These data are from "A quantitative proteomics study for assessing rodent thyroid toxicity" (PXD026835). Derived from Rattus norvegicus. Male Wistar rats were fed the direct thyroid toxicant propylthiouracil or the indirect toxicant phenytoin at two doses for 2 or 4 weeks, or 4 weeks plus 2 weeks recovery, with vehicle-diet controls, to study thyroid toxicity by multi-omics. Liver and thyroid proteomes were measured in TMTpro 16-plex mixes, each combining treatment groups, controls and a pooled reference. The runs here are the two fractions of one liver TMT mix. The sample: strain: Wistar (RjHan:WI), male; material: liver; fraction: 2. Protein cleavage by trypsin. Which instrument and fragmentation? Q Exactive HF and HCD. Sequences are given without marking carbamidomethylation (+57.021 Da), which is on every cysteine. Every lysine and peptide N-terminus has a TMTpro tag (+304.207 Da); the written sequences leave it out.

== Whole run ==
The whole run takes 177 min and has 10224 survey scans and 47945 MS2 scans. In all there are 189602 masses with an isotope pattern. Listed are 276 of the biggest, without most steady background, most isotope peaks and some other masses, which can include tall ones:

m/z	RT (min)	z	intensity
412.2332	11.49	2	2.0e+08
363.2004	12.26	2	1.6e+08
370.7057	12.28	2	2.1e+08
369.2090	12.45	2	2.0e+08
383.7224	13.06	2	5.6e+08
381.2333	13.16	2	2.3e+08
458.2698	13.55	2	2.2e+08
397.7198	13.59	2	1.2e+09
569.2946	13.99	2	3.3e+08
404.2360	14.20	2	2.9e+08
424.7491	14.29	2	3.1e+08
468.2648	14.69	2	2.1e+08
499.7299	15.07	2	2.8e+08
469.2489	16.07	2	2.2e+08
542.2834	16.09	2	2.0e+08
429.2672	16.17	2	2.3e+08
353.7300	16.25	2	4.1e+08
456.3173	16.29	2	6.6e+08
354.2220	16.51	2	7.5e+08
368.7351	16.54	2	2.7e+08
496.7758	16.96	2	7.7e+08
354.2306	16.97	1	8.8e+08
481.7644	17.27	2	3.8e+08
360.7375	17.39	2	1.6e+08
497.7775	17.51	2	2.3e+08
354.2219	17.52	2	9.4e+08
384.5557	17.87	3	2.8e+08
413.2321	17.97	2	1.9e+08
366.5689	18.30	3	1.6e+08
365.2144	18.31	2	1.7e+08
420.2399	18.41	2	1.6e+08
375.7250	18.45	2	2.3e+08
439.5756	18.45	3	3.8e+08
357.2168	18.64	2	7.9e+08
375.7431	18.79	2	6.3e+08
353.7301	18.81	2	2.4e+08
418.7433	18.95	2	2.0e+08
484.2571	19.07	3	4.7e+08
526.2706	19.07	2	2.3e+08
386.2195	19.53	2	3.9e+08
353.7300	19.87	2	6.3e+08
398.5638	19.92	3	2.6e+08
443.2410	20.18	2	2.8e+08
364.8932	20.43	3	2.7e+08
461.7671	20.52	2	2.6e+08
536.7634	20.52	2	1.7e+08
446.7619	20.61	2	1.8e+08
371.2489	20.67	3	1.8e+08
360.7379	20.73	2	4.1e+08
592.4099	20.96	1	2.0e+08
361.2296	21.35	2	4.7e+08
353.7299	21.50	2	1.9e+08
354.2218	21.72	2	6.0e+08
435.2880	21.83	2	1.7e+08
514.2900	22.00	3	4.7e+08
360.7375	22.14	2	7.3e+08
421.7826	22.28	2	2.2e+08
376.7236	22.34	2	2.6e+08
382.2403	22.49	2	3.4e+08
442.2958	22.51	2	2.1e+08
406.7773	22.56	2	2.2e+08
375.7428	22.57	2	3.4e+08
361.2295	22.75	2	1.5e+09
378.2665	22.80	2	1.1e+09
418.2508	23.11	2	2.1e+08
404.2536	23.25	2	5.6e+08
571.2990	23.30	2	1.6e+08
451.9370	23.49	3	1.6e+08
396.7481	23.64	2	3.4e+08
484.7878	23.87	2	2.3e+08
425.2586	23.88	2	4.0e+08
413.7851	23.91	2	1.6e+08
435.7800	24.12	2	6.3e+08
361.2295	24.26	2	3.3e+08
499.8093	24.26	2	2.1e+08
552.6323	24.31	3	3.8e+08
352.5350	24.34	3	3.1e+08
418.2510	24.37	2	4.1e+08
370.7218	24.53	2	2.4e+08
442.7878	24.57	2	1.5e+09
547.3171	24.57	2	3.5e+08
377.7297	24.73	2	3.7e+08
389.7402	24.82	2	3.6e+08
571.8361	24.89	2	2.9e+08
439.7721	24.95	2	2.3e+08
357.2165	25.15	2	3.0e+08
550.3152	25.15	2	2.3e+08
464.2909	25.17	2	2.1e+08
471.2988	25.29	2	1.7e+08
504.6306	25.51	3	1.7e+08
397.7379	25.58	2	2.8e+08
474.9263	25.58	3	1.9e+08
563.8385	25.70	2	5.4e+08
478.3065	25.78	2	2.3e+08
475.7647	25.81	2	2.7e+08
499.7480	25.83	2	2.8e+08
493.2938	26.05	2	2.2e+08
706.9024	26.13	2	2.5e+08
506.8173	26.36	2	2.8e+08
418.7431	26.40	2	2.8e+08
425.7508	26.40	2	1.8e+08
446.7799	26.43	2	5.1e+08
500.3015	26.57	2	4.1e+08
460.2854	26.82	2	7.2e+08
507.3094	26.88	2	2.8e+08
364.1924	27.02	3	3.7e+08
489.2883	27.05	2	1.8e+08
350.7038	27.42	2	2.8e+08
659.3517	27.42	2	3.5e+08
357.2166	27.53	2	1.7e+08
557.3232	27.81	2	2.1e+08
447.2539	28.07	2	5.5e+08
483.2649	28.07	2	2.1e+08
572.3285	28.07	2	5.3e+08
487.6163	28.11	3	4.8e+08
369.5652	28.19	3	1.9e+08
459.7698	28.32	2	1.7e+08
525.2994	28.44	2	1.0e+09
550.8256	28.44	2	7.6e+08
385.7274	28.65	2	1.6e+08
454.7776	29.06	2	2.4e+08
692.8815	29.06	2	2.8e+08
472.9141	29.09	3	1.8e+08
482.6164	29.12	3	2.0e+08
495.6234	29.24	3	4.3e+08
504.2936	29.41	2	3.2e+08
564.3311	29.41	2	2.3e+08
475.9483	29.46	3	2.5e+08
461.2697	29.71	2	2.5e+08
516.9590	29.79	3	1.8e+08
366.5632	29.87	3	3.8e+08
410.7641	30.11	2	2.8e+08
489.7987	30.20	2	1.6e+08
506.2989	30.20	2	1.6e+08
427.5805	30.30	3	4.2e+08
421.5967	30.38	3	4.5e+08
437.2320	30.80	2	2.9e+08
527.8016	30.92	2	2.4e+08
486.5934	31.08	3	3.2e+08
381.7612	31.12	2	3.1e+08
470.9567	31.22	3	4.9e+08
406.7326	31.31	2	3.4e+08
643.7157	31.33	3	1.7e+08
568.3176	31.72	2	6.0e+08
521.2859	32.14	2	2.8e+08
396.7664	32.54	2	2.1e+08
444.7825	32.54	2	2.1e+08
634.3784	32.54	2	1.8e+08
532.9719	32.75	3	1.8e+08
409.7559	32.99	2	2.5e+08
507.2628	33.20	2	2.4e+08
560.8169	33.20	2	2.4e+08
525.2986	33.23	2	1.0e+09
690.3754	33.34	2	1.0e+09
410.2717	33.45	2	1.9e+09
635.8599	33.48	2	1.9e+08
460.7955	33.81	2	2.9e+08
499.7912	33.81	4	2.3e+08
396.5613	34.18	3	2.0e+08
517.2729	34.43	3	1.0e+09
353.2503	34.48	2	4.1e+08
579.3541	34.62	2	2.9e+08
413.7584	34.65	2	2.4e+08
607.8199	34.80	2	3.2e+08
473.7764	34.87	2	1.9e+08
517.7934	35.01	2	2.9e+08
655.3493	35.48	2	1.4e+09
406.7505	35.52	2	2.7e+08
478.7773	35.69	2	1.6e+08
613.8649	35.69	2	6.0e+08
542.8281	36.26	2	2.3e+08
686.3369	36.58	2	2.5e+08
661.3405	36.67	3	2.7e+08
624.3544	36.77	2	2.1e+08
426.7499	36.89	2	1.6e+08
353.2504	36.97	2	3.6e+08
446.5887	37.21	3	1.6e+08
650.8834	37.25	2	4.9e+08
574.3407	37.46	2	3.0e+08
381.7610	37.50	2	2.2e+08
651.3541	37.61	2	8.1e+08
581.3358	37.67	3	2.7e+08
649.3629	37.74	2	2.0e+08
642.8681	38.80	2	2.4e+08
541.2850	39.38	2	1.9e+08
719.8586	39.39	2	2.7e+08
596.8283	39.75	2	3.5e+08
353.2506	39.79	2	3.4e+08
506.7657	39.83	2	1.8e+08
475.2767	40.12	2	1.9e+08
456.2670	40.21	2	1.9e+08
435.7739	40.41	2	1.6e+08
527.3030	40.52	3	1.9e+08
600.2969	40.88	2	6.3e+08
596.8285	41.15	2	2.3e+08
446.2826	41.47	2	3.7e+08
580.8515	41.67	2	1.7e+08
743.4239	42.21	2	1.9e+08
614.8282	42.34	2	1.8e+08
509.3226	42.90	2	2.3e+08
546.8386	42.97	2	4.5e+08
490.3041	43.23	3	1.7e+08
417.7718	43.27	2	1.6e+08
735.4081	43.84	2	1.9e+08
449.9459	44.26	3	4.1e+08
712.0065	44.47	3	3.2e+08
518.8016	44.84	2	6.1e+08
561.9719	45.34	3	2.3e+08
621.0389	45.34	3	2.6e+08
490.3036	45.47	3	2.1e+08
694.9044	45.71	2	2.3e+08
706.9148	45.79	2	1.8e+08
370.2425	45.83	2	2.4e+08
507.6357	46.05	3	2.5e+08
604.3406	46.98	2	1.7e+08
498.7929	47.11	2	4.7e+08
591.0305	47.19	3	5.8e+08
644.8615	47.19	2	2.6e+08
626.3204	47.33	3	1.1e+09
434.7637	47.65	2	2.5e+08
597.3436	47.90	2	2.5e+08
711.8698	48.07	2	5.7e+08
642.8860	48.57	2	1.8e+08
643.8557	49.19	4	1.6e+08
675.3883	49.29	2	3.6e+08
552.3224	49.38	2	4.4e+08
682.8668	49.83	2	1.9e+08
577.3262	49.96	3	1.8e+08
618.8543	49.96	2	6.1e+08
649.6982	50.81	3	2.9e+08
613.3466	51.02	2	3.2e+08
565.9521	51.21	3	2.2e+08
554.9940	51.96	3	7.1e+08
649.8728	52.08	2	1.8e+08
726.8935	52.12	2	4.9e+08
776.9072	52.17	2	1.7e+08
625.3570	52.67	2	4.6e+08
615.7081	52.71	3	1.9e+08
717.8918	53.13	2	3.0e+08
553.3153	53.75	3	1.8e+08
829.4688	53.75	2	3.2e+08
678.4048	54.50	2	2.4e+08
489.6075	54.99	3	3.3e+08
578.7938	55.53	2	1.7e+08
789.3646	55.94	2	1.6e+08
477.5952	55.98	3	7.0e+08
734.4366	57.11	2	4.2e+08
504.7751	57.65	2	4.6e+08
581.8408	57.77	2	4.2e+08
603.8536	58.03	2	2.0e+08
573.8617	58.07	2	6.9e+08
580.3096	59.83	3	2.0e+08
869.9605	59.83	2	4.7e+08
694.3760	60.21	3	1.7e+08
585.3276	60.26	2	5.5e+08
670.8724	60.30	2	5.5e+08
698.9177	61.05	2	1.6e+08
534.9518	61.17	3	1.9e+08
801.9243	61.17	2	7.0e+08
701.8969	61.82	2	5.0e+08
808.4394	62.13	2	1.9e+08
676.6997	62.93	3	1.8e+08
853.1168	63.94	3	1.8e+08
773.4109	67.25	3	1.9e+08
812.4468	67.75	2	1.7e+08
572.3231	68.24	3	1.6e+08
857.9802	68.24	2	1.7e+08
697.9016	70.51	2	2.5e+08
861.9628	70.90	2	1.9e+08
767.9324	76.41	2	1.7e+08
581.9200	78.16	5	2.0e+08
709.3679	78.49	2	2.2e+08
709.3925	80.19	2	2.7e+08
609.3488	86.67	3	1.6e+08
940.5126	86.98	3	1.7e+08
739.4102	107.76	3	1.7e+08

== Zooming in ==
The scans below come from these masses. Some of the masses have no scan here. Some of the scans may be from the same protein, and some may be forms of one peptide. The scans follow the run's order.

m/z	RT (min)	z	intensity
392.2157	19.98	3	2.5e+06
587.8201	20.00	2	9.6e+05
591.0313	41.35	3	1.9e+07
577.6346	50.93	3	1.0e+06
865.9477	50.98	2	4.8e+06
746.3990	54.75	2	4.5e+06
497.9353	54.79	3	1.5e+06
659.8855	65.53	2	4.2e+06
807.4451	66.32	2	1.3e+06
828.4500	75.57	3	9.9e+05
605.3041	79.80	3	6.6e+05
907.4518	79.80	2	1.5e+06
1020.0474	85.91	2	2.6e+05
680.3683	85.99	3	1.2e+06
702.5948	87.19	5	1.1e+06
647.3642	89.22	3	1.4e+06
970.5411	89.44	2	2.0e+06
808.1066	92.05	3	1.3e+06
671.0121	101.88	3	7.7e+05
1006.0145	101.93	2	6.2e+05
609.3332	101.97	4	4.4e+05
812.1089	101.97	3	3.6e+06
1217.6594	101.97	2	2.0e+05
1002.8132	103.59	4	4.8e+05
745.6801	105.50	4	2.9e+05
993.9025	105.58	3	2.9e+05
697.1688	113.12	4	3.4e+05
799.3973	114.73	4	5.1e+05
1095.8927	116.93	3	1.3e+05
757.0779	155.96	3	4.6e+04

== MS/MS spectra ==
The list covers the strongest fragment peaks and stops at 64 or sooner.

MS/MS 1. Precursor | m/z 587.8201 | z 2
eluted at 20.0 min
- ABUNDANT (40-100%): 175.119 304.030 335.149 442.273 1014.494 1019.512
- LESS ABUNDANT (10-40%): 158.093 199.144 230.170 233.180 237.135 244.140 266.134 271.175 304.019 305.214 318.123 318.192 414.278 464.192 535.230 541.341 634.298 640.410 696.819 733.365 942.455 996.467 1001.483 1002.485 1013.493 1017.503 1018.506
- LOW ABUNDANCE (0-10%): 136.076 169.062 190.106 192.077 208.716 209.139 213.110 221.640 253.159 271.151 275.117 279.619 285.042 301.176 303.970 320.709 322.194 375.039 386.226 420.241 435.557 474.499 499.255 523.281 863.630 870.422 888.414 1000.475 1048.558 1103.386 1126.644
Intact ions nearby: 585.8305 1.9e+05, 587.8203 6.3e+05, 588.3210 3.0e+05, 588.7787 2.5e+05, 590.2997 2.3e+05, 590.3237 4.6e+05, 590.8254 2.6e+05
Possible peptides:
1. HVVAECR (0.99)
Assignments:
  158.093 y(1)-NH3
  175.119 y(1)
  305.214 cleaved tag
  318.123 y(2)-NH3
  335.149 y(2)
  414.278 a(1)
  442.273 b(1)
  464.192 y(3)
  535.230 y(4)
  541.341 b(2)
  634.298 y(5)
  640.410 b(3)
  733.365 y(6)

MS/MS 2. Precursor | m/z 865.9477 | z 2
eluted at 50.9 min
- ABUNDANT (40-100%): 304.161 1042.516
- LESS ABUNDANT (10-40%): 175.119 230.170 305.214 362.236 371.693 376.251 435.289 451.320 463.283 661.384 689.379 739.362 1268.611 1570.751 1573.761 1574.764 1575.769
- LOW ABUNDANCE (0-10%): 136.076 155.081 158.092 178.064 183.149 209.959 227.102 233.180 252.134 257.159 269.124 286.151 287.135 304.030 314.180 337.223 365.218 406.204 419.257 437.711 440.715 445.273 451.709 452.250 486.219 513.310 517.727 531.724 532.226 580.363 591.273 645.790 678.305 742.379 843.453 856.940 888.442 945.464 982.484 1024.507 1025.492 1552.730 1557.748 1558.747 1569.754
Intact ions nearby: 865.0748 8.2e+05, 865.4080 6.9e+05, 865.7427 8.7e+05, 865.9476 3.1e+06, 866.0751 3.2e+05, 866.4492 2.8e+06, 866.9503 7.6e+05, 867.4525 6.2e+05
Possible peptides:
1. GTPEPGPLSATDER (0.99)
Assignments:
  155.081 internal PG
  158.092 y(1)-NH3
  175.119 y(1)
  227.102 internal PE
  252.134 internal PGP
  286.151 y(2)-H2O
  287.135 y(2)-NH3
  304.161 y(2)
  305.214 cleaved tag
  362.236 b(1)
  365.218 internal PGPL
  435.289 a(2)
  445.273 b(2)-H2O
  452.250 internal PGPLS
  463.283 b(2)
  591.273 y(5)
  661.384 a(4)
  678.305 y(6)
  689.379 b(4)
  843.453 b(6)
  856.940 parent-H2O^2
  888.442 y(8)
  945.464 y(9)
  1024.507 y(10)-H2O
  1025.492 y(10)-NH3
  1042.516 y(10)
  1268.611 y(12)

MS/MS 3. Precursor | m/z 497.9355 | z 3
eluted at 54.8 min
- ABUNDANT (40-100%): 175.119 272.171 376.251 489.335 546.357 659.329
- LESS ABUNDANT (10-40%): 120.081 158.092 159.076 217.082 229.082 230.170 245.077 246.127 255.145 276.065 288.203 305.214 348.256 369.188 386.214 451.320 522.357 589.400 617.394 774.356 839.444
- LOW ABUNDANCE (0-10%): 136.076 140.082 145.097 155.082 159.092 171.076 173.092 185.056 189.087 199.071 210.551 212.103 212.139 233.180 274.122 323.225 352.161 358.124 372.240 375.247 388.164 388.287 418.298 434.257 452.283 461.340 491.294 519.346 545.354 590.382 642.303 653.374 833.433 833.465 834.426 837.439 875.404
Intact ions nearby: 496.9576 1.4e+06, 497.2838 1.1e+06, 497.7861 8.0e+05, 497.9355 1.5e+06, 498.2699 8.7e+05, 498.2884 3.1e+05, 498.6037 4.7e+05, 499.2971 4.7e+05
Possible peptides:
1. ALGATDCLNPR (0.99)
Assignments:
  145.097 internal AT-CO
  155.082 internal AT-H2O
  158.092 y(1)-NH3
  173.092 internal AT
  175.119 y(1)
  189.087 internal TD-CO
  199.071 internal TD-H2O
  212.103 internal NP
  217.082 internal TD
  246.127 internal CL-CO
  255.145 y(2)-NH3
  272.171 y(2)
  274.122 internal CL
  276.065 internal DC
  305.214 cleaved tag
  348.256 a(1)
  369.188 y(3)-NH3
  376.251 b(1)
  386.214 y(3)
  388.164 internal CLN
  461.340 a(2)
  489.335 b(2)
  546.357 b(3)
  589.400 a(4)
  617.394 b(4)
  642.303 y(5)-NH3
  659.329 y(5)
  774.356 y(6)
  833.465 b(6)
  875.404 y(7)

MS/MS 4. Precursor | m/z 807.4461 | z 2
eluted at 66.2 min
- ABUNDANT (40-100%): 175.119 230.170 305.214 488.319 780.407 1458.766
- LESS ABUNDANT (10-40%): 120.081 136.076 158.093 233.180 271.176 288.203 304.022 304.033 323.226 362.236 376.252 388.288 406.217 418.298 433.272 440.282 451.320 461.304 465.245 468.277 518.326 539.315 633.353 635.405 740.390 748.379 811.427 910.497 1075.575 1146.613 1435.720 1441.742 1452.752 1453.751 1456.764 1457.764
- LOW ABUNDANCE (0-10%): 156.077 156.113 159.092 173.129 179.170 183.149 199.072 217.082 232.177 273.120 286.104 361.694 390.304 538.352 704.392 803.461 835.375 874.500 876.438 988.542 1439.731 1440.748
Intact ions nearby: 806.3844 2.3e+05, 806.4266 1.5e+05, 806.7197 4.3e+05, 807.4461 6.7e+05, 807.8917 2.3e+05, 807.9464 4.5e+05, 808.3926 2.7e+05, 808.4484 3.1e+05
Possible peptides:
1. YASNAVSESLIR (0.99)
Assignments:
  136.076 Imm-Y
  158.093 y(1)-NH3
  175.119 y(1)
  271.176 y(2)-NH3
  273.120 internal ASN
  288.203 y(2)
  305.214 cleaved tag
  440.282 a(1)
  468.277 b(1)
  488.319 y(4)
  539.315 b(2)
  704.392 y(6)
  740.390 b(4)
  803.461 y(7)
  811.427 b(5)
  874.500 y(8)
  910.497 b(6)
  988.542 y(9)
  1075.575 y(10)
  1146.613 y(11)

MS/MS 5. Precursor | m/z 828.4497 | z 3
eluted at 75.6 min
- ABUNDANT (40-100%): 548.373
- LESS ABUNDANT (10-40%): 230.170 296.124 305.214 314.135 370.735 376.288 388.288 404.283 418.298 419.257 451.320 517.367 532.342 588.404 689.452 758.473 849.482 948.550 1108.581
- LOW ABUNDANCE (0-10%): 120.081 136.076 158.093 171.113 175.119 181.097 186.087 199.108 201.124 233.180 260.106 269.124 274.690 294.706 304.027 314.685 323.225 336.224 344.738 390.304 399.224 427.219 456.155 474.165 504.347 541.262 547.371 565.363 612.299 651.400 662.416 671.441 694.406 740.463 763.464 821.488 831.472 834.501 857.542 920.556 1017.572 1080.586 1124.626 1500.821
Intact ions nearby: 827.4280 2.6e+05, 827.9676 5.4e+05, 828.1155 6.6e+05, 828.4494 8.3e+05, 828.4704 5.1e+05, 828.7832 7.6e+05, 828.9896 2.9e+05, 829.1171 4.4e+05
Possible peptides:
1. VIATCVCPTDINATNPK as its M+1 isotope (0.98)
Assignments:
  158.093 internal NA-CO
  171.113 internal PT-CO
  181.097 internal PT-H2O
  186.087 internal NA
  199.108 internal PT
  260.106 internal CV
  274.690 y(2)^2
  296.124 internal PTD-H2O
  305.214 cleaved tag
  314.135 internal PTD
  376.288 a(1)
  404.283 b(1)
  427.219 internal PTDI
  451.320 y(1)
  474.165 internal CPTD
  517.367 b(2)
  541.262 internal PTDIN
  548.373 y(2)
  588.404 b(3)
  612.299 internal PTDINA
  662.416 y(3)
  671.441 b(4)-H2O
  689.452 b(4)
  763.464 y(4)
  821.488 a(5)
  831.472 b(5)-H2O
  834.501 y(5)
  849.482 b(5)
  920.556 a(6)
  948.550 b(6)
  1080.586 a(7)
  1108.581 b(7)

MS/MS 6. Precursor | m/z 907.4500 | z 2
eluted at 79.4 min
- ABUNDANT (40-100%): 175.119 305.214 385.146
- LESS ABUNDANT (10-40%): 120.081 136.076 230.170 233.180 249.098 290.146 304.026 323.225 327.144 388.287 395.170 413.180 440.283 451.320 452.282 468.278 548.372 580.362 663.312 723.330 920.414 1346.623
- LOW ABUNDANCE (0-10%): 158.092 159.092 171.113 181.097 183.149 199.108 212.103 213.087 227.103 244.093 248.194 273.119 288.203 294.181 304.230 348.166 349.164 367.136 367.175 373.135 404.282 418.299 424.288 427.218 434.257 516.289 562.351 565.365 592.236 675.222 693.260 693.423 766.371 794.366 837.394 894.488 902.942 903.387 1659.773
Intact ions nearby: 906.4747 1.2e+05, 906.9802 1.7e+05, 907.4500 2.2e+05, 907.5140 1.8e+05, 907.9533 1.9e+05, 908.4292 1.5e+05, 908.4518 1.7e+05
Possible peptides:
1. YPTIDQELMEDR (0.90)
Assignments:
  136.076 Imm-Y
  158.092 y(1)-NH3
  175.119 y(1)
  273.119 y(2)-NH3
  290.146 y(2)
  305.214 cleaved tag
  373.135 internal DQE
  427.218 internal PTID
  440.283 a(1)
  468.278 b(1)
  663.312 y(5)
  894.488 b(5)
  903.387 y(7)-NH3
  920.414 y(7)
  1346.623 y(11)

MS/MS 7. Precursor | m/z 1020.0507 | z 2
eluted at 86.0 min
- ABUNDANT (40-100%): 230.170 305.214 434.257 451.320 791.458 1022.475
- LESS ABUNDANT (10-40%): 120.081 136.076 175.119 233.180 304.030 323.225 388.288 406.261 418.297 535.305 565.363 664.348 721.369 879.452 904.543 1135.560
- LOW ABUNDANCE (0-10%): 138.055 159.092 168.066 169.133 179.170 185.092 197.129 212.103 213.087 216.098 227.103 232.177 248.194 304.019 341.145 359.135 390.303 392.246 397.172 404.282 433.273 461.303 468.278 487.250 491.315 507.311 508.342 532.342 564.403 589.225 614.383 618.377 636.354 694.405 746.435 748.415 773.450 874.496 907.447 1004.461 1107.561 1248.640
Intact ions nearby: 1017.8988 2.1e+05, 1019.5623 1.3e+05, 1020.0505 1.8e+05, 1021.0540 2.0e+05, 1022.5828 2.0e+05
Possible peptides:
1. ETEGWDILPENK (0.99)
Assignments:
  159.092 Imm-W
  227.103 internal PE
  305.214 cleaved tag
  341.145 internal PEN
  359.135 internal GWD
  406.261 a(1)
  434.257 b(1)
  451.320 y(1)
  507.311 a(2)
  535.305 b(2)
  565.363 y(2)
  636.354 a(3)
  664.348 b(3)
  694.405 y(3)
  721.369 b(4)
  773.450 y(4)-H2O
  791.458 y(4)
  879.452 a(5)
  904.543 y(5)
  907.447 b(5)
  1004.461 b(6)-H2O
  1022.475 b(6)
  1107.561 a(7)
  1135.560 b(7)
  1248.640 b(8)

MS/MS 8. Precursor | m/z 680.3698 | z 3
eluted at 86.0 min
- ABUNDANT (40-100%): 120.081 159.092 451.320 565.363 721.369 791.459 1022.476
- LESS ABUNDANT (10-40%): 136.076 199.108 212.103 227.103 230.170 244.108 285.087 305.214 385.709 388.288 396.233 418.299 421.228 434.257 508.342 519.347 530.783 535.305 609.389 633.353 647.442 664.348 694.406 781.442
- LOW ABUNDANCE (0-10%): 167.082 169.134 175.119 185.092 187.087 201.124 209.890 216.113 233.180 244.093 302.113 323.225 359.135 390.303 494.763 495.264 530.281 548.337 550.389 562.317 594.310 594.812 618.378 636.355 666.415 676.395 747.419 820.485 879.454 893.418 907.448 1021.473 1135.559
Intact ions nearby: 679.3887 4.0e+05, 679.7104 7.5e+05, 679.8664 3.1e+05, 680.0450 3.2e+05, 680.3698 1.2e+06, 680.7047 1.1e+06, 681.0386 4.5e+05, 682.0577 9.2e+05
The same neutral mass as scan 7, at another charge and at about the same time. Shared peaks include that scan's b(4), b(5), b(6), b(7), y(1), y(2), y(3) and y(4).
Possible peptides:
1. ETEGWDILPENK (0.99)
Assignments:
  159.092 Imm-W
  199.108 internal PE-CO
  216.113 internal GW-CO
  227.103 internal PE
  244.093 internal EN
  244.108 internal GW
  302.113 internal WD
  305.214 cleaved tag
  359.135 internal GWD
  396.233 y(4)^2
  434.257 b(1)
  451.320 y(1)
  535.305 b(2)
  548.337 y(2)-NH3
  565.363 y(2)
  636.355 a(3)
  664.348 b(3)
  676.395 y(3)-H2O
  694.406 y(3)
  721.369 b(4)
  791.459 y(4)
  879.454 a(5)
  907.448 b(5)
  1022.476 b(6)
  1135.559 b(7)

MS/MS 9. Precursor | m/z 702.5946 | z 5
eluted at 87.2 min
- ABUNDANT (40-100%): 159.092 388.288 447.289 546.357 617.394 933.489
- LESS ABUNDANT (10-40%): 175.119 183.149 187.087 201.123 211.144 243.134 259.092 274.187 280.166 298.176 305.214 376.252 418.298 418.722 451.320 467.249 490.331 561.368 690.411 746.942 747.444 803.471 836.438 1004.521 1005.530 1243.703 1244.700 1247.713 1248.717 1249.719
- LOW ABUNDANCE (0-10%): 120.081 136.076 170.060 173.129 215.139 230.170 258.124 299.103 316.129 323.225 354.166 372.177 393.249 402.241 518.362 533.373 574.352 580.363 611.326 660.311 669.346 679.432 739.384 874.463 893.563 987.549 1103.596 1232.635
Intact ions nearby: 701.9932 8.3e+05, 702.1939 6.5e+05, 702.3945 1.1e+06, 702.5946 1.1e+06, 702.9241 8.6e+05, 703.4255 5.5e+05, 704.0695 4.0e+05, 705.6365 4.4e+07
Possible peptides:
1. AAVAWEAGKPLSIEEIEVAPPQAHEVR as its M+3 isotope (0.99)
Assignments:
  159.092 Imm-W
  173.129 internal LS-CO
  175.119 y(1)
  183.149 internal PL-CO
  201.123 internal LS
  211.144 internal PL
  215.139 internal IE-CO
  243.134 internal IE
  258.124 internal AW
  259.092 internal EE
  274.187 y(2)
  280.166 internal PLS-H2O
  298.176 internal PLS
  305.214 cleaved tag
  316.129 internal WE
  354.166 internal IEE-H2O
  372.177 internal IEE
  376.252 b(1)
  418.722 y(7)^2
  447.289 b(2)
  467.249 y(8)^2
  490.331 internal GK
  518.362 a(3)
  546.357 b(3)
  561.368 internal AGK
  611.326 y(5)
  617.394 b(4)
  660.311 internal PPQAHE
  669.346 internal PLSIEE
  690.411 internal EAGK
  739.384 y(6)
  746.942 b(9)^2
  747.444 b(9)^2 isotope
  803.471 b(5)
  836.438 y(7)
  933.489 y(8)
  1004.521 y(9)
  1005.530 y(9) isotope
  1103.596 y(10)
  1232.635 y(11)

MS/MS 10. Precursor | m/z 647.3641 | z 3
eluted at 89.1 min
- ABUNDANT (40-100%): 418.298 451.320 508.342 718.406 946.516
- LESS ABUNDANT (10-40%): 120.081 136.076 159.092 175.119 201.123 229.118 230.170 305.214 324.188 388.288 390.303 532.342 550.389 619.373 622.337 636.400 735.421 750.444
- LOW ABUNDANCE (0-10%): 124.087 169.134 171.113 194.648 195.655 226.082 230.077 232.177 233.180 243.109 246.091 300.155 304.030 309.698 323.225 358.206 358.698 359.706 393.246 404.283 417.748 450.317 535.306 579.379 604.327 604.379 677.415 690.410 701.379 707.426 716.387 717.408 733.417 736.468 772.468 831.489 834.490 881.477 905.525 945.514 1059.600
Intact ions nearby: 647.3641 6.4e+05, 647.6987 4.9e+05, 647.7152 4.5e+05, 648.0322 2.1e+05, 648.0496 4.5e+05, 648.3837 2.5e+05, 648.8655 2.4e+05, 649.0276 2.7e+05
Possible peptides:
1. INDAIDLMNQGK (0.99)
Assignments:
  201.123 internal ID-CO
  229.118 internal ID
  230.077 internal ND
  243.109 internal NQ
  246.091 internal MN
  300.155 internal DAI
  305.214 cleaved tag
  390.303 a(1)
  418.298 b(1)
  451.320 y(1)
  508.342 y(2)
  532.342 b(2)
  619.373 a(3)
  636.400 y(3)
  690.410 a(4)
  701.379 b(4)-NH3
  718.406 b(4)
  733.417 y(4)-NH3
  750.444 y(4)
  831.489 b(5)
  881.477 y(5)
  946.516 b(6)
  1059.600 b(7)
Probably co-isolated: TESIVAATQWVK, charge 3, m/z 647.72; its peaks: b(2) 535.306, y(2) 550.389, b(3) 622.337, b(4) 735.421, y(3) 736.468, b(5) 834.490, b(6) 905.525

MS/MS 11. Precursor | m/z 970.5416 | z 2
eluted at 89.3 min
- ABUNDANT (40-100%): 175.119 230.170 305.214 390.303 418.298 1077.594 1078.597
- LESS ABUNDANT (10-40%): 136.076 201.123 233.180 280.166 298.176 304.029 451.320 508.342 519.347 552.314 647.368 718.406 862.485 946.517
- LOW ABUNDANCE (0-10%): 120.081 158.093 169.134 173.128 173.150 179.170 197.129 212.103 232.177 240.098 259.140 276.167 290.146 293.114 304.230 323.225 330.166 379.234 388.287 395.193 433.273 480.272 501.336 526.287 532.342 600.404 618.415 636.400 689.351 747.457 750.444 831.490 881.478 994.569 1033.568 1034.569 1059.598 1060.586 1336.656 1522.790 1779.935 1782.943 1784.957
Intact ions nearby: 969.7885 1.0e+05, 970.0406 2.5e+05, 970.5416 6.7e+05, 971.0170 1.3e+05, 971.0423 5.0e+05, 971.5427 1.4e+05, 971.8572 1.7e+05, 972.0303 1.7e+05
The same neutral mass as scan 10, in a different charge state and at about the same time. Shared peaks include scan 10's b(5), b(6), b(7), y(1), y(2), y(3), y(4) and y(5).
Possible peptides:
1. INDAIDLMNQGK (0.99)
Assignments:
  305.214 cleaved tag
  390.303 a(1)
  418.298 b(1)
  451.320 y(1)
  508.342 y(2)
  532.342 b(2)
  636.400 y(3)
  647.368 b(3)
  718.406 b(4)
  750.444 y(4)
  831.490 b(5)
  881.478 y(5)
  946.517 b(6)
  994.569 y(6)
  1059.598 b(7)
  1522.790 y(11)

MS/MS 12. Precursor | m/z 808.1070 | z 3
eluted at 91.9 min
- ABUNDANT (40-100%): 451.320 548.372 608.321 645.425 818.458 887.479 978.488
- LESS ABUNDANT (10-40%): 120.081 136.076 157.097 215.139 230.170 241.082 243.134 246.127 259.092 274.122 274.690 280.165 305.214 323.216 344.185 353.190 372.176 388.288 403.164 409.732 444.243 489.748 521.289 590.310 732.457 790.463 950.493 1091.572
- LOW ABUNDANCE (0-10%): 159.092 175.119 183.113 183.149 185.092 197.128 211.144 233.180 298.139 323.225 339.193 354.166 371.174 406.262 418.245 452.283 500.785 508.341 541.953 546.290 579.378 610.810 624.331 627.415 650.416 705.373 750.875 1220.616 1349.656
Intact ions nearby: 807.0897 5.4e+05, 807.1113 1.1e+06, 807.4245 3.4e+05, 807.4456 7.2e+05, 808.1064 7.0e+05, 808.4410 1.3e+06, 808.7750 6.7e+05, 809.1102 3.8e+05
Possible peptides:
1. TDSPLCIEEIEVSPPK (0.99)
Assignments:
  157.097 internal SP-CO
  183.149 internal PL-CO
  185.092 internal SP
  211.144 internal PL
  215.139 internal IE-CO
  241.082 internal EE-H2O
  243.134 internal IE
  246.127 internal LC-CO
  259.092 internal EE
  274.122 internal LC
  274.690 y(2)^2
  305.214 cleaved tag
  323.216 y(3)^2
  354.166 internal IEE-H2O
  371.174 internal PLC
  372.176 internal IEE
  403.164 internal CIE
  406.262 b(1)
  451.320 y(1)
  521.289 b(2)
  548.372 y(2)
  590.310 b(3)-H2O
  608.321 b(3)
  627.415 y(3)-H2O
  645.425 y(3)
  705.373 b(4)
  732.457 y(4)
  790.463 a(5)
  818.458 b(5)
  950.493 a(6)
  978.488 b(6)
  1091.572 b(7)
  1220.616 b(8)
  1349.656 b(9)

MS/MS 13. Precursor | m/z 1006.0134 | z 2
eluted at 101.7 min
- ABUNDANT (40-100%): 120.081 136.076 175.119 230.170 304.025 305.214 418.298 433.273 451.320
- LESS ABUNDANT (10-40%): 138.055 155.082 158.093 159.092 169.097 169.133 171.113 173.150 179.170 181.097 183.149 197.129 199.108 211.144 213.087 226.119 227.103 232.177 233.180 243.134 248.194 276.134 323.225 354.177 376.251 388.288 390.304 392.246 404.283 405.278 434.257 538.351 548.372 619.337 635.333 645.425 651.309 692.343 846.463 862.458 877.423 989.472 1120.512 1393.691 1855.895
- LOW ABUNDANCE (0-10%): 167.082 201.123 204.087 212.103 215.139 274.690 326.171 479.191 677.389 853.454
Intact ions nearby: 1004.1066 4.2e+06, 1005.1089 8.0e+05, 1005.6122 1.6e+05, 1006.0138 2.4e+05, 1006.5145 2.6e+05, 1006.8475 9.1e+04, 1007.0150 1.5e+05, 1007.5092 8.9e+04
Possible peptides:
1. QADEEFQILANSWR (0.90)
Assignments:
  120.081 Imm-F
  158.093 y(1)-NH3
  159.092 Imm-W
  175.119 y(1)
  305.214 cleaved tag
  405.278 a(1)
  433.273 b(1)
  619.337 b(3)
  877.423 b(5)

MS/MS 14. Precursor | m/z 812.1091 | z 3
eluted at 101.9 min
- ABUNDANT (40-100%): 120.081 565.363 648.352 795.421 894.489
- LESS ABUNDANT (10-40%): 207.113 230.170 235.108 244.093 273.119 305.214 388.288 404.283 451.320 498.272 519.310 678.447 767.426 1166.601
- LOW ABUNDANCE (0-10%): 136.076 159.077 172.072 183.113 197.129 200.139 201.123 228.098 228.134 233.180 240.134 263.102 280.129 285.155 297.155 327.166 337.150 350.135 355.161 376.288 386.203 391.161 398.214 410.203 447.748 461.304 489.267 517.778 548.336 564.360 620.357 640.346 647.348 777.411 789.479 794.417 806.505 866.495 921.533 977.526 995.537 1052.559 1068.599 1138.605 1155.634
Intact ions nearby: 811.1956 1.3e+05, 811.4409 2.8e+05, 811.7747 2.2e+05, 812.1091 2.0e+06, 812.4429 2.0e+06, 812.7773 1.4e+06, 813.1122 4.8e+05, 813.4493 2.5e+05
Possible peptides:
1. VDEFVTGNLSFDQINK (0.99)
Assignments:
  120.081 Imm-F
  159.077 internal TG
  172.072 internal GN
  183.113 internal VT-H2O
  200.139 internal NL-CO
  201.123 internal VT
  207.113 internal SF-CO
  228.134 internal NL
  235.108 internal SF
  244.093 internal DQ
  263.102 internal FD
  273.119 internal TGN
  285.155 internal GNL
  305.214 cleaved tag
  350.135 internal SFD
  376.288 a(1)
  386.203 internal TGNL
  391.161 internal FDQ
  404.283 b(1)
  451.320 y(1)
  519.310 b(2)
  548.336 y(2)-NH3
  565.363 y(2)
  620.357 a(3)
  648.352 b(3)
  678.447 y(3)
  767.426 a(4)
  777.411 b(4)-H2O
  789.479 y(4)-NH3
  795.421 b(4)
  806.505 y(4)
  866.495 a(5)
  894.489 b(5)
  921.533 y(5)
  977.526 b(6)-H2O
  995.537 b(6)
  1052.559 b(7)
  1068.599 y(6)
  1138.605 y(7)-NH3
  1155.634 y(7)
  1166.601 b(8)

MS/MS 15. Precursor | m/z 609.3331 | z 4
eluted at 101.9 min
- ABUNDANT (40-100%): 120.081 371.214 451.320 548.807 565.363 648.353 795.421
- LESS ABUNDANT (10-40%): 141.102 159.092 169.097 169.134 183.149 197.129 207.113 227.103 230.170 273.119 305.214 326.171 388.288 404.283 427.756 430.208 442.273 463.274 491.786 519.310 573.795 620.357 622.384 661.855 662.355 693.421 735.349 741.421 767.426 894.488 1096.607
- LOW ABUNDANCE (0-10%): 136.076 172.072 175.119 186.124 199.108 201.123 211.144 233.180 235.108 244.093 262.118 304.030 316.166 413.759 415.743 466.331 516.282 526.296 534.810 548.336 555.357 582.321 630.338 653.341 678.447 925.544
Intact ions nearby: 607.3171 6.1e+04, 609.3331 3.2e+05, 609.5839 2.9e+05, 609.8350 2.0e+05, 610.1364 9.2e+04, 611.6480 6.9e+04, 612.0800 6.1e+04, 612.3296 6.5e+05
Same neutral mass as scan 14, in a different charge state and at about the same time. Shared peaks include that scan's b(1), b(2), b(3), b(4), b(5), y(1), y(2) and y(3).
Possible peptides:
1. VDEFVTGNLSFDQINK (0.99)
Assignments:
  120.081 Imm-F
  273.119 internal TGN
  305.214 cleaved tag
  404.283 b(1)
  451.320 y(1)
  519.310 b(2)
  526.296 y(6)-NH3^2
  548.336 y(2)-NH3
  565.363 y(2)
  620.357 a(3)
  630.338 b(3)-H2O
  648.353 b(3)
  678.447 y(3)
  767.426 a(4)
  795.421 b(4)
  894.488 b(5)

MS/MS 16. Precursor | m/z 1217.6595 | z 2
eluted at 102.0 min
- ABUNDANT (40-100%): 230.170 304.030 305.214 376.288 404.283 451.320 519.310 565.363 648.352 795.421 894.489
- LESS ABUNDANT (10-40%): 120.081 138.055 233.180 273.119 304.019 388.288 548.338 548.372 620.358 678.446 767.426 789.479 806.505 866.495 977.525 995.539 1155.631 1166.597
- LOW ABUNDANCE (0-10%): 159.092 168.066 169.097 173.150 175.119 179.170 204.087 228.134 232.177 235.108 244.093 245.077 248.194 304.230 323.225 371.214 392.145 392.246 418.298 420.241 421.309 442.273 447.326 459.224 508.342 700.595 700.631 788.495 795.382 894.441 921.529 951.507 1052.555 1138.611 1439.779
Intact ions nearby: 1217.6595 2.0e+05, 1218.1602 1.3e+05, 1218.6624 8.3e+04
The same neutral mass as scan 14, at another charge and at about the same time. The peaks in common include that scan's b(7), b(8), y(1), y(2), y(3), y(4), y(5) and y(7).
Possible peptides:
1. VDEFVTGNLSFDQINK (0.99)
Assignments:
  120.081 Imm-F
  228.134 internal NL
  235.108 internal SF
  244.093 internal DQ
  245.077 internal DE
  273.119 internal TGN
  305.214 cleaved tag
  376.288 a(1)
  392.145 internal DEF
  404.283 b(1)
  451.320 y(1)
  519.310 b(2)
  548.338 y(2)-NH3
  565.363 y(2)
  620.358 a(3)
  648.352 b(3)
  678.446 y(3)
  767.426 a(4)
  788.495 y(4)-H2O
  789.479 y(4)-NH3
  795.421 b(4)
  806.505 y(4)
  866.495 a(5)
  894.489 b(5)
  921.529 y(5)
  977.525 b(6)-H2O
  995.539 b(6)
  1052.555 b(7)
  1138.611 y(7)-NH3
  1155.631 y(7)
  1166.597 b(8)
  1439.779 y(10)

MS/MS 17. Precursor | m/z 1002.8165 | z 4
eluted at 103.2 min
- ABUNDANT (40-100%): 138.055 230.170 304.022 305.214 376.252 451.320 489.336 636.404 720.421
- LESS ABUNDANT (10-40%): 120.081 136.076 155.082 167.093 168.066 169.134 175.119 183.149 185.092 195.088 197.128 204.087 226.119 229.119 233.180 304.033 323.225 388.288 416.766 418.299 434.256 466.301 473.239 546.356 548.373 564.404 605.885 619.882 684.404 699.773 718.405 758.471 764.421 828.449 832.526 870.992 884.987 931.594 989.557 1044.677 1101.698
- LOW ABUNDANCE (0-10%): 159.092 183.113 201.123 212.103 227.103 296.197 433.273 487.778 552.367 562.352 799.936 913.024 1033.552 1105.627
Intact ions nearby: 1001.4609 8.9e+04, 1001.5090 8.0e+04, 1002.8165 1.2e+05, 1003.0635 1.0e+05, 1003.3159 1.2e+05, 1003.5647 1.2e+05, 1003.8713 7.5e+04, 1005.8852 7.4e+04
Possible peptides:
1. ALFPVVLGHECAGIVESVGPGVTNFKPGDK as its M+1 isotope (0.99)
Assignments:
  120.081 Imm-F
  155.082 internal GP
  167.093 internal GH-CO
  169.134 internal PV-CO
  183.113 internal VT-H2O
  195.088 internal GH
  197.128 internal PV
  201.123 internal VT
  212.103 internal GPG
  229.119 internal VE
  296.197 internal PVV
  305.214 cleaved tag
  376.252 b(1)
  451.320 y(1)
  466.301 internal PVVLG
  489.336 b(2)
  619.882 b(9)^2
  636.404 b(3)
  684.404 b(10)^2
  720.421 y(4)
  764.421 b(11)^2
  799.936 b(12)^2
  828.449 b(13)^2
  832.526 b(5)
  884.987 b(14)^2
  913.024 y(12)^2
  931.594 b(6)
  1033.552 b(17)-H2O^2
  1044.677 b(7)
  1101.698 b(8)

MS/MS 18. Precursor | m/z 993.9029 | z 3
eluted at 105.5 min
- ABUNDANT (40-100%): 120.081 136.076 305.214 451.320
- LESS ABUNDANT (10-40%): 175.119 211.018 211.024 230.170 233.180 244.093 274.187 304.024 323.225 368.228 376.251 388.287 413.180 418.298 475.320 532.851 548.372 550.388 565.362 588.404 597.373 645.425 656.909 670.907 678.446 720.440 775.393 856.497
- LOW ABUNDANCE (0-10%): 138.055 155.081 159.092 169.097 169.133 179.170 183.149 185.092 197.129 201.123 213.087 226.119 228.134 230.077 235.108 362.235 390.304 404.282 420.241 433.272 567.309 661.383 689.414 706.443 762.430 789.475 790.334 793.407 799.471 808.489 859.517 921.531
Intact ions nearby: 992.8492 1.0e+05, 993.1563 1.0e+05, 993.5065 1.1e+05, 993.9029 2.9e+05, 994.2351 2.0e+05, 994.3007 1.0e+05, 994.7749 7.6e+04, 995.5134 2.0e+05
Relative to scan 14, the neutral mass is about 545.38 Da heavier. Shared peaks include scan 14's y(1), y(2), y(3) and y(5).
Possible peptides:
1. IKVDEFVTGNLSFDQINK (0.99)
Assignments:
  120.081 Imm-F
  305.214 cleaved tag
  390.304 a(1)
  418.298 b(1)
  451.320 y(1)
  532.851 b(4)^2
  565.362 y(2)
  597.373 b(5)^2
  670.907 b(6)^2
  678.446 y(3)
  720.440 b(7)^2
  789.475 y(4)-NH3
  799.471 b(9)^2
  856.497 b(10)^2
  921.531 y(5)

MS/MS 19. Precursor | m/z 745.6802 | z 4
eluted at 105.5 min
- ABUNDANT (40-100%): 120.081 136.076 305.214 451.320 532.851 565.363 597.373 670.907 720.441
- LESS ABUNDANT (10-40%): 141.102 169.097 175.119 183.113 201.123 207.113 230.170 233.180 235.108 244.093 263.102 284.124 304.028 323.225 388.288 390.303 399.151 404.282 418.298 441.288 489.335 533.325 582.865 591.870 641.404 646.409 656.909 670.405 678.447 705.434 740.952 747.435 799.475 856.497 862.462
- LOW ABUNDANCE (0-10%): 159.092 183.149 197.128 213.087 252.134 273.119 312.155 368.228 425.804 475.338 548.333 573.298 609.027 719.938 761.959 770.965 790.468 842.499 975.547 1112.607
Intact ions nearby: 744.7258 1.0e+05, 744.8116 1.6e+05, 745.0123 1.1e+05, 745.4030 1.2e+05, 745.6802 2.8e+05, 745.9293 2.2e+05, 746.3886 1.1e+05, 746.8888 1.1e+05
The same neutral mass as scan 18, at another charge and at about the same time. Shared peaks include scan 18's b(5)^2, b(6)^2, b(7)^2, b(9)^2, b(10)^2, y(1), y(2) and y(3).
Possible peptides:
1. IKVDEFVTGNLSFDQINK (0.99)
Assignments:
  120.081 Imm-F
  183.113 internal VT-H2O
  201.123 internal VT
  207.113 internal SF-CO
  235.108 internal SF
  244.093 internal DQ
  263.102 internal FD
  273.119 internal TGN
  305.214 cleaved tag
  390.303 a(1)
  418.298 b(1)
  425.804 b(2)^2
  451.320 y(1)
  475.338 b(3)^2
  532.851 b(4)^2
  548.333 y(2)-NH3
  565.363 y(2)
  597.373 b(5)^2
  670.907 b(6)^2
  678.447 y(3)
  720.441 b(7)^2
  761.959 b(8)-H2O^2
  770.965 b(8)^2
  790.468 b(9)-H2O^2
  799.475 b(9)^2
  856.497 b(10)^2

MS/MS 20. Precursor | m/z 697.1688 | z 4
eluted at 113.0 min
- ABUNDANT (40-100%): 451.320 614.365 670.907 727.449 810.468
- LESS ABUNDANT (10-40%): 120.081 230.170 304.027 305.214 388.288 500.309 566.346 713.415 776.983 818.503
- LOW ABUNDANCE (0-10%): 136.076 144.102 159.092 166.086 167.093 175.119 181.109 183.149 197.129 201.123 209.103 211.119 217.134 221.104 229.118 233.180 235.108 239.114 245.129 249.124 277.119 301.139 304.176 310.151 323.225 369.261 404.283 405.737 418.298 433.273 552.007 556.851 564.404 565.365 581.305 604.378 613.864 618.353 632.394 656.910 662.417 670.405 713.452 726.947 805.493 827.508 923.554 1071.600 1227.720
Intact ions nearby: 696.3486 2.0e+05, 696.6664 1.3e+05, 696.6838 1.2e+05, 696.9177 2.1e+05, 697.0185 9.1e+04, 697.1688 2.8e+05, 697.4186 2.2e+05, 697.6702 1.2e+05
Possible peptides:
1. KFDLDLLVTHALPFDK as its M+1 isotope (0.99)
Assignments:
  120.081 Imm-F
  181.109 internal HA-CO
  201.123 internal VT
  209.103 internal HA
  211.119 internal TH-CO
  217.134 internal PF-CO
  221.104 internal TH-H2O
  229.118 internal DL
  239.114 internal TH
  245.129 internal PF
  305.214 cleaved tag
  310.151 internal THA
  369.261 b(1)^2
  405.737 y(4)^2
  451.320 y(1)
  500.309 b(3)^2
  556.851 b(4)^2
  566.346 y(2)
  614.365 b(5)^2
  670.907 b(6)^2
  713.415 y(3)
  727.449 b(7)^2
  776.983 b(8)^2
  810.468 y(4)
  818.503 b(9)-H2O^2
  827.508 b(9)^2
  923.554 y(5)
  1227.720 b(5)

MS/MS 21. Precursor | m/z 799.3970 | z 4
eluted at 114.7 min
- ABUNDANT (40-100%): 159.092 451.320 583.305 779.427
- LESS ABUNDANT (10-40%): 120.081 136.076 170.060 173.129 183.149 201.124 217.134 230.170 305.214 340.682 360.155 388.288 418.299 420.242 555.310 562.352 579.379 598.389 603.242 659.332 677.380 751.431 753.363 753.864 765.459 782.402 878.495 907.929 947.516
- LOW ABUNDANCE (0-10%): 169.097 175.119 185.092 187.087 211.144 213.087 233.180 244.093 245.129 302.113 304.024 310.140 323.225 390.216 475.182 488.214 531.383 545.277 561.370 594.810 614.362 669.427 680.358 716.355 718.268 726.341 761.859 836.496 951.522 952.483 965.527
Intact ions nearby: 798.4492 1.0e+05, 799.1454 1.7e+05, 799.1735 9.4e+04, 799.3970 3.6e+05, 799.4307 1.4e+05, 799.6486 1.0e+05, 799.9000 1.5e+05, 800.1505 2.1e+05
Possible peptides:
1. LDNLHSCFCALQALIDSCASPASLAR (0.90)
Assignments:
  120.081 Imm-F
  175.119 y(1)
  305.214 cleaved tag
  418.299 b(1)
  614.362 y(6)
  726.341 b(9)^2
  761.859 b(10)^2

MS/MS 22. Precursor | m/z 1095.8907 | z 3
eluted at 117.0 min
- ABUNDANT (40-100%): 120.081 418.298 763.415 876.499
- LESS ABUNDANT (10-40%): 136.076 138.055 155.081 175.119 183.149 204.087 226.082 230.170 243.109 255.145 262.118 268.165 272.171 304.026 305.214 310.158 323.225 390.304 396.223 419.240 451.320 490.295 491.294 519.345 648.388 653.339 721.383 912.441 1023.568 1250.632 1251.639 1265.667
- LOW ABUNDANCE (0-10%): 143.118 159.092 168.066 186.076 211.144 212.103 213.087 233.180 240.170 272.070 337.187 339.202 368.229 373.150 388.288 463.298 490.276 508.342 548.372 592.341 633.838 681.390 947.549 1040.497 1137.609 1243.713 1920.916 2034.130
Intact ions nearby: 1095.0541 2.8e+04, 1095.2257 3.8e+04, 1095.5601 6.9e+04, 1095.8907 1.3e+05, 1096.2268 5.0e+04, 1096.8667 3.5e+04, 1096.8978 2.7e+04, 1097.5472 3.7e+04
Possible peptides:
1. LTEDLFNQVPGIQCNPLQGAMYAFPR as its M+2 isotope (0.70)
2. LTEDLFNQVPGIQCN[Deamidated]PLQGAMYAFPR as its M+1 isotope (0.20)
3. LTEDLFNQVPGIQ[Deamidated]CNPLQGAMYAFPR as its M+1 isotope (0.05)
The extra dalton could be deamidation or an isotope peak.
Assignments under the best match:
  120.081 Imm-F
  136.076 Imm-Y
  155.081 internal PG
  175.119 y(1)
  183.149 internal PL-CO
  211.144 internal PL
  212.103 internal NP
  243.109 internal NQ
  255.145 y(2)-NH3
  262.118 internal FN
  268.165 internal PGI
  272.171 y(2)
  305.214 cleaved tag
  339.202 internal PLQ
  390.304 a(1)
  396.223 internal PGIQ
  418.298 b(1)
  419.240 y(3)
  490.276 y(4)
  519.345 b(2)
  648.388 b(3)
  653.339 y(5)
  763.415 b(4)
  876.499 b(5)
  912.441 y(8)
  1023.568 b(6)
  1040.497 y(9)
  1137.609 b(7)
  1250.632 y(11)
  1251.639 y(11) isotope
  1265.667 b(8)

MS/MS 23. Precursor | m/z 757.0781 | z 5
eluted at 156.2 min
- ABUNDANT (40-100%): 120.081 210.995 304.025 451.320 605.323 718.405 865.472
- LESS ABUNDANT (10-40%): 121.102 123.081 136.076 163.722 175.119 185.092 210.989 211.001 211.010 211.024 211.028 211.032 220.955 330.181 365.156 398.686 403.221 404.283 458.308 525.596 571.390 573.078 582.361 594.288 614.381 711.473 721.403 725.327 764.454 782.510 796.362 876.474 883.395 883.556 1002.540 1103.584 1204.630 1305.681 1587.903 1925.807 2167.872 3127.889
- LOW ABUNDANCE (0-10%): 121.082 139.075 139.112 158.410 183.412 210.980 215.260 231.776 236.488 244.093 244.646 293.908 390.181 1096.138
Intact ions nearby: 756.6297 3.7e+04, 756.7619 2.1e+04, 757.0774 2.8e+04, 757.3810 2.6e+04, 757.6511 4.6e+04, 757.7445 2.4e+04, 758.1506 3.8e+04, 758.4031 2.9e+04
Possible peptides: unknown

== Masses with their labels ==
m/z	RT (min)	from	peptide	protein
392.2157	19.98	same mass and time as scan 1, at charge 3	HVVAECR	Dnpep
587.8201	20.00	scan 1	HVVAECR	Dnpep
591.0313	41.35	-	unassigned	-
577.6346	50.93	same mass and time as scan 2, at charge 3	GTPEPGPLSATDER	Dnpep
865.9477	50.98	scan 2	GTPEPGPLSATDER	Dnpep
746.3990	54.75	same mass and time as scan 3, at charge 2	ALGATDCLNPR	Adh4
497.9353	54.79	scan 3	ALGATDCLNPR	Adh4
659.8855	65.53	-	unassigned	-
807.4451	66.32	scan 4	YASNAVSESLIR	Dnpep
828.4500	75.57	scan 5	VIATCVCPTDINATNPK as its M+1 isotope	Adh4
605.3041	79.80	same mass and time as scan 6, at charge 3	YPTIDQELMEDR	Adh4
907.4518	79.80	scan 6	YPTIDQELMEDR	Adh4
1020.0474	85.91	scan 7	ETEGWDILPENK	Dnpep
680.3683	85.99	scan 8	ETEGWDILPENK	Dnpep
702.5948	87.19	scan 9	AAVAWEAGKPLSIEEIEVAPPQAHEVR as its M+3 isotope	Adh4
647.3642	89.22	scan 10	INDAIDLMNQGK	Adh4
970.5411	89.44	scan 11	INDAIDLMNQGK	Adh4
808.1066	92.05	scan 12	TDSPLCIEEIEVSPPK	Adh4
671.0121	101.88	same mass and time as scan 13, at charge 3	QADEEFQILANSWR	Dolichyl-diphosphooligosaccharide--protein glycosyltransferase subunit MAGT1 (A6IV36)
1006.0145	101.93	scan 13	QADEEFQILANSWR	Dolichyl-diphosphooligosaccharide--protein glycosyltransferase subunit MAGT1 (A6IV36)
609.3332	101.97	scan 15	VDEFVTGNLSFDQINK	Adh4
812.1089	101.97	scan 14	VDEFVTGNLSFDQINK	Adh4
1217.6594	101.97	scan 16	VDEFVTGNLSFDQINK	Adh4
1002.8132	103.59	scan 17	ALFPVVLGHECAGIVESVGPGVTNFKPGDK as its M+1 isotope	Adh4
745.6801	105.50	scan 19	IKVDEFVTGNLSFDQINK	Adh4
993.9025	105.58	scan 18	IKVDEFVTGNLSFDQINK	Adh4
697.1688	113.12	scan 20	KFDLDLLVTHALPFDK as its M+1 isotope	Adh4
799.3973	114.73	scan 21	LDNLHSCFCALQALIDSCASPASLAR	Dnpep
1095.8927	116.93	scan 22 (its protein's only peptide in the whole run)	LTEDLFNQVPGIQCNPLQGAMYAFPR as its M+2 isotope (uncertain)	Gpt2 (rests on one peptide)
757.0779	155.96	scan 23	unassigned	-

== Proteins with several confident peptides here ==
- Scans 1, 2, 4, 7, 8 and 21: 5 peptides of Aspartyl aminopeptidase (Dnpep, A6JW17). These scans cover residues 38-44, 57-68, 207-220, 268-293 and 386-397 of its 480 residues.
- Scans 3, 5, 6, 9, 10, 11, 12, 14, 15, 16, 17, 18, 19 and 20: 10 peptides of Alcohol dehydrogenase class-3 (Adh4, Q7TQ90). These scans cover residues 32-47, 55-71, 74-103, 134-145, 253-263, 418-445, 504-530 and 845-862 of its 872 residues.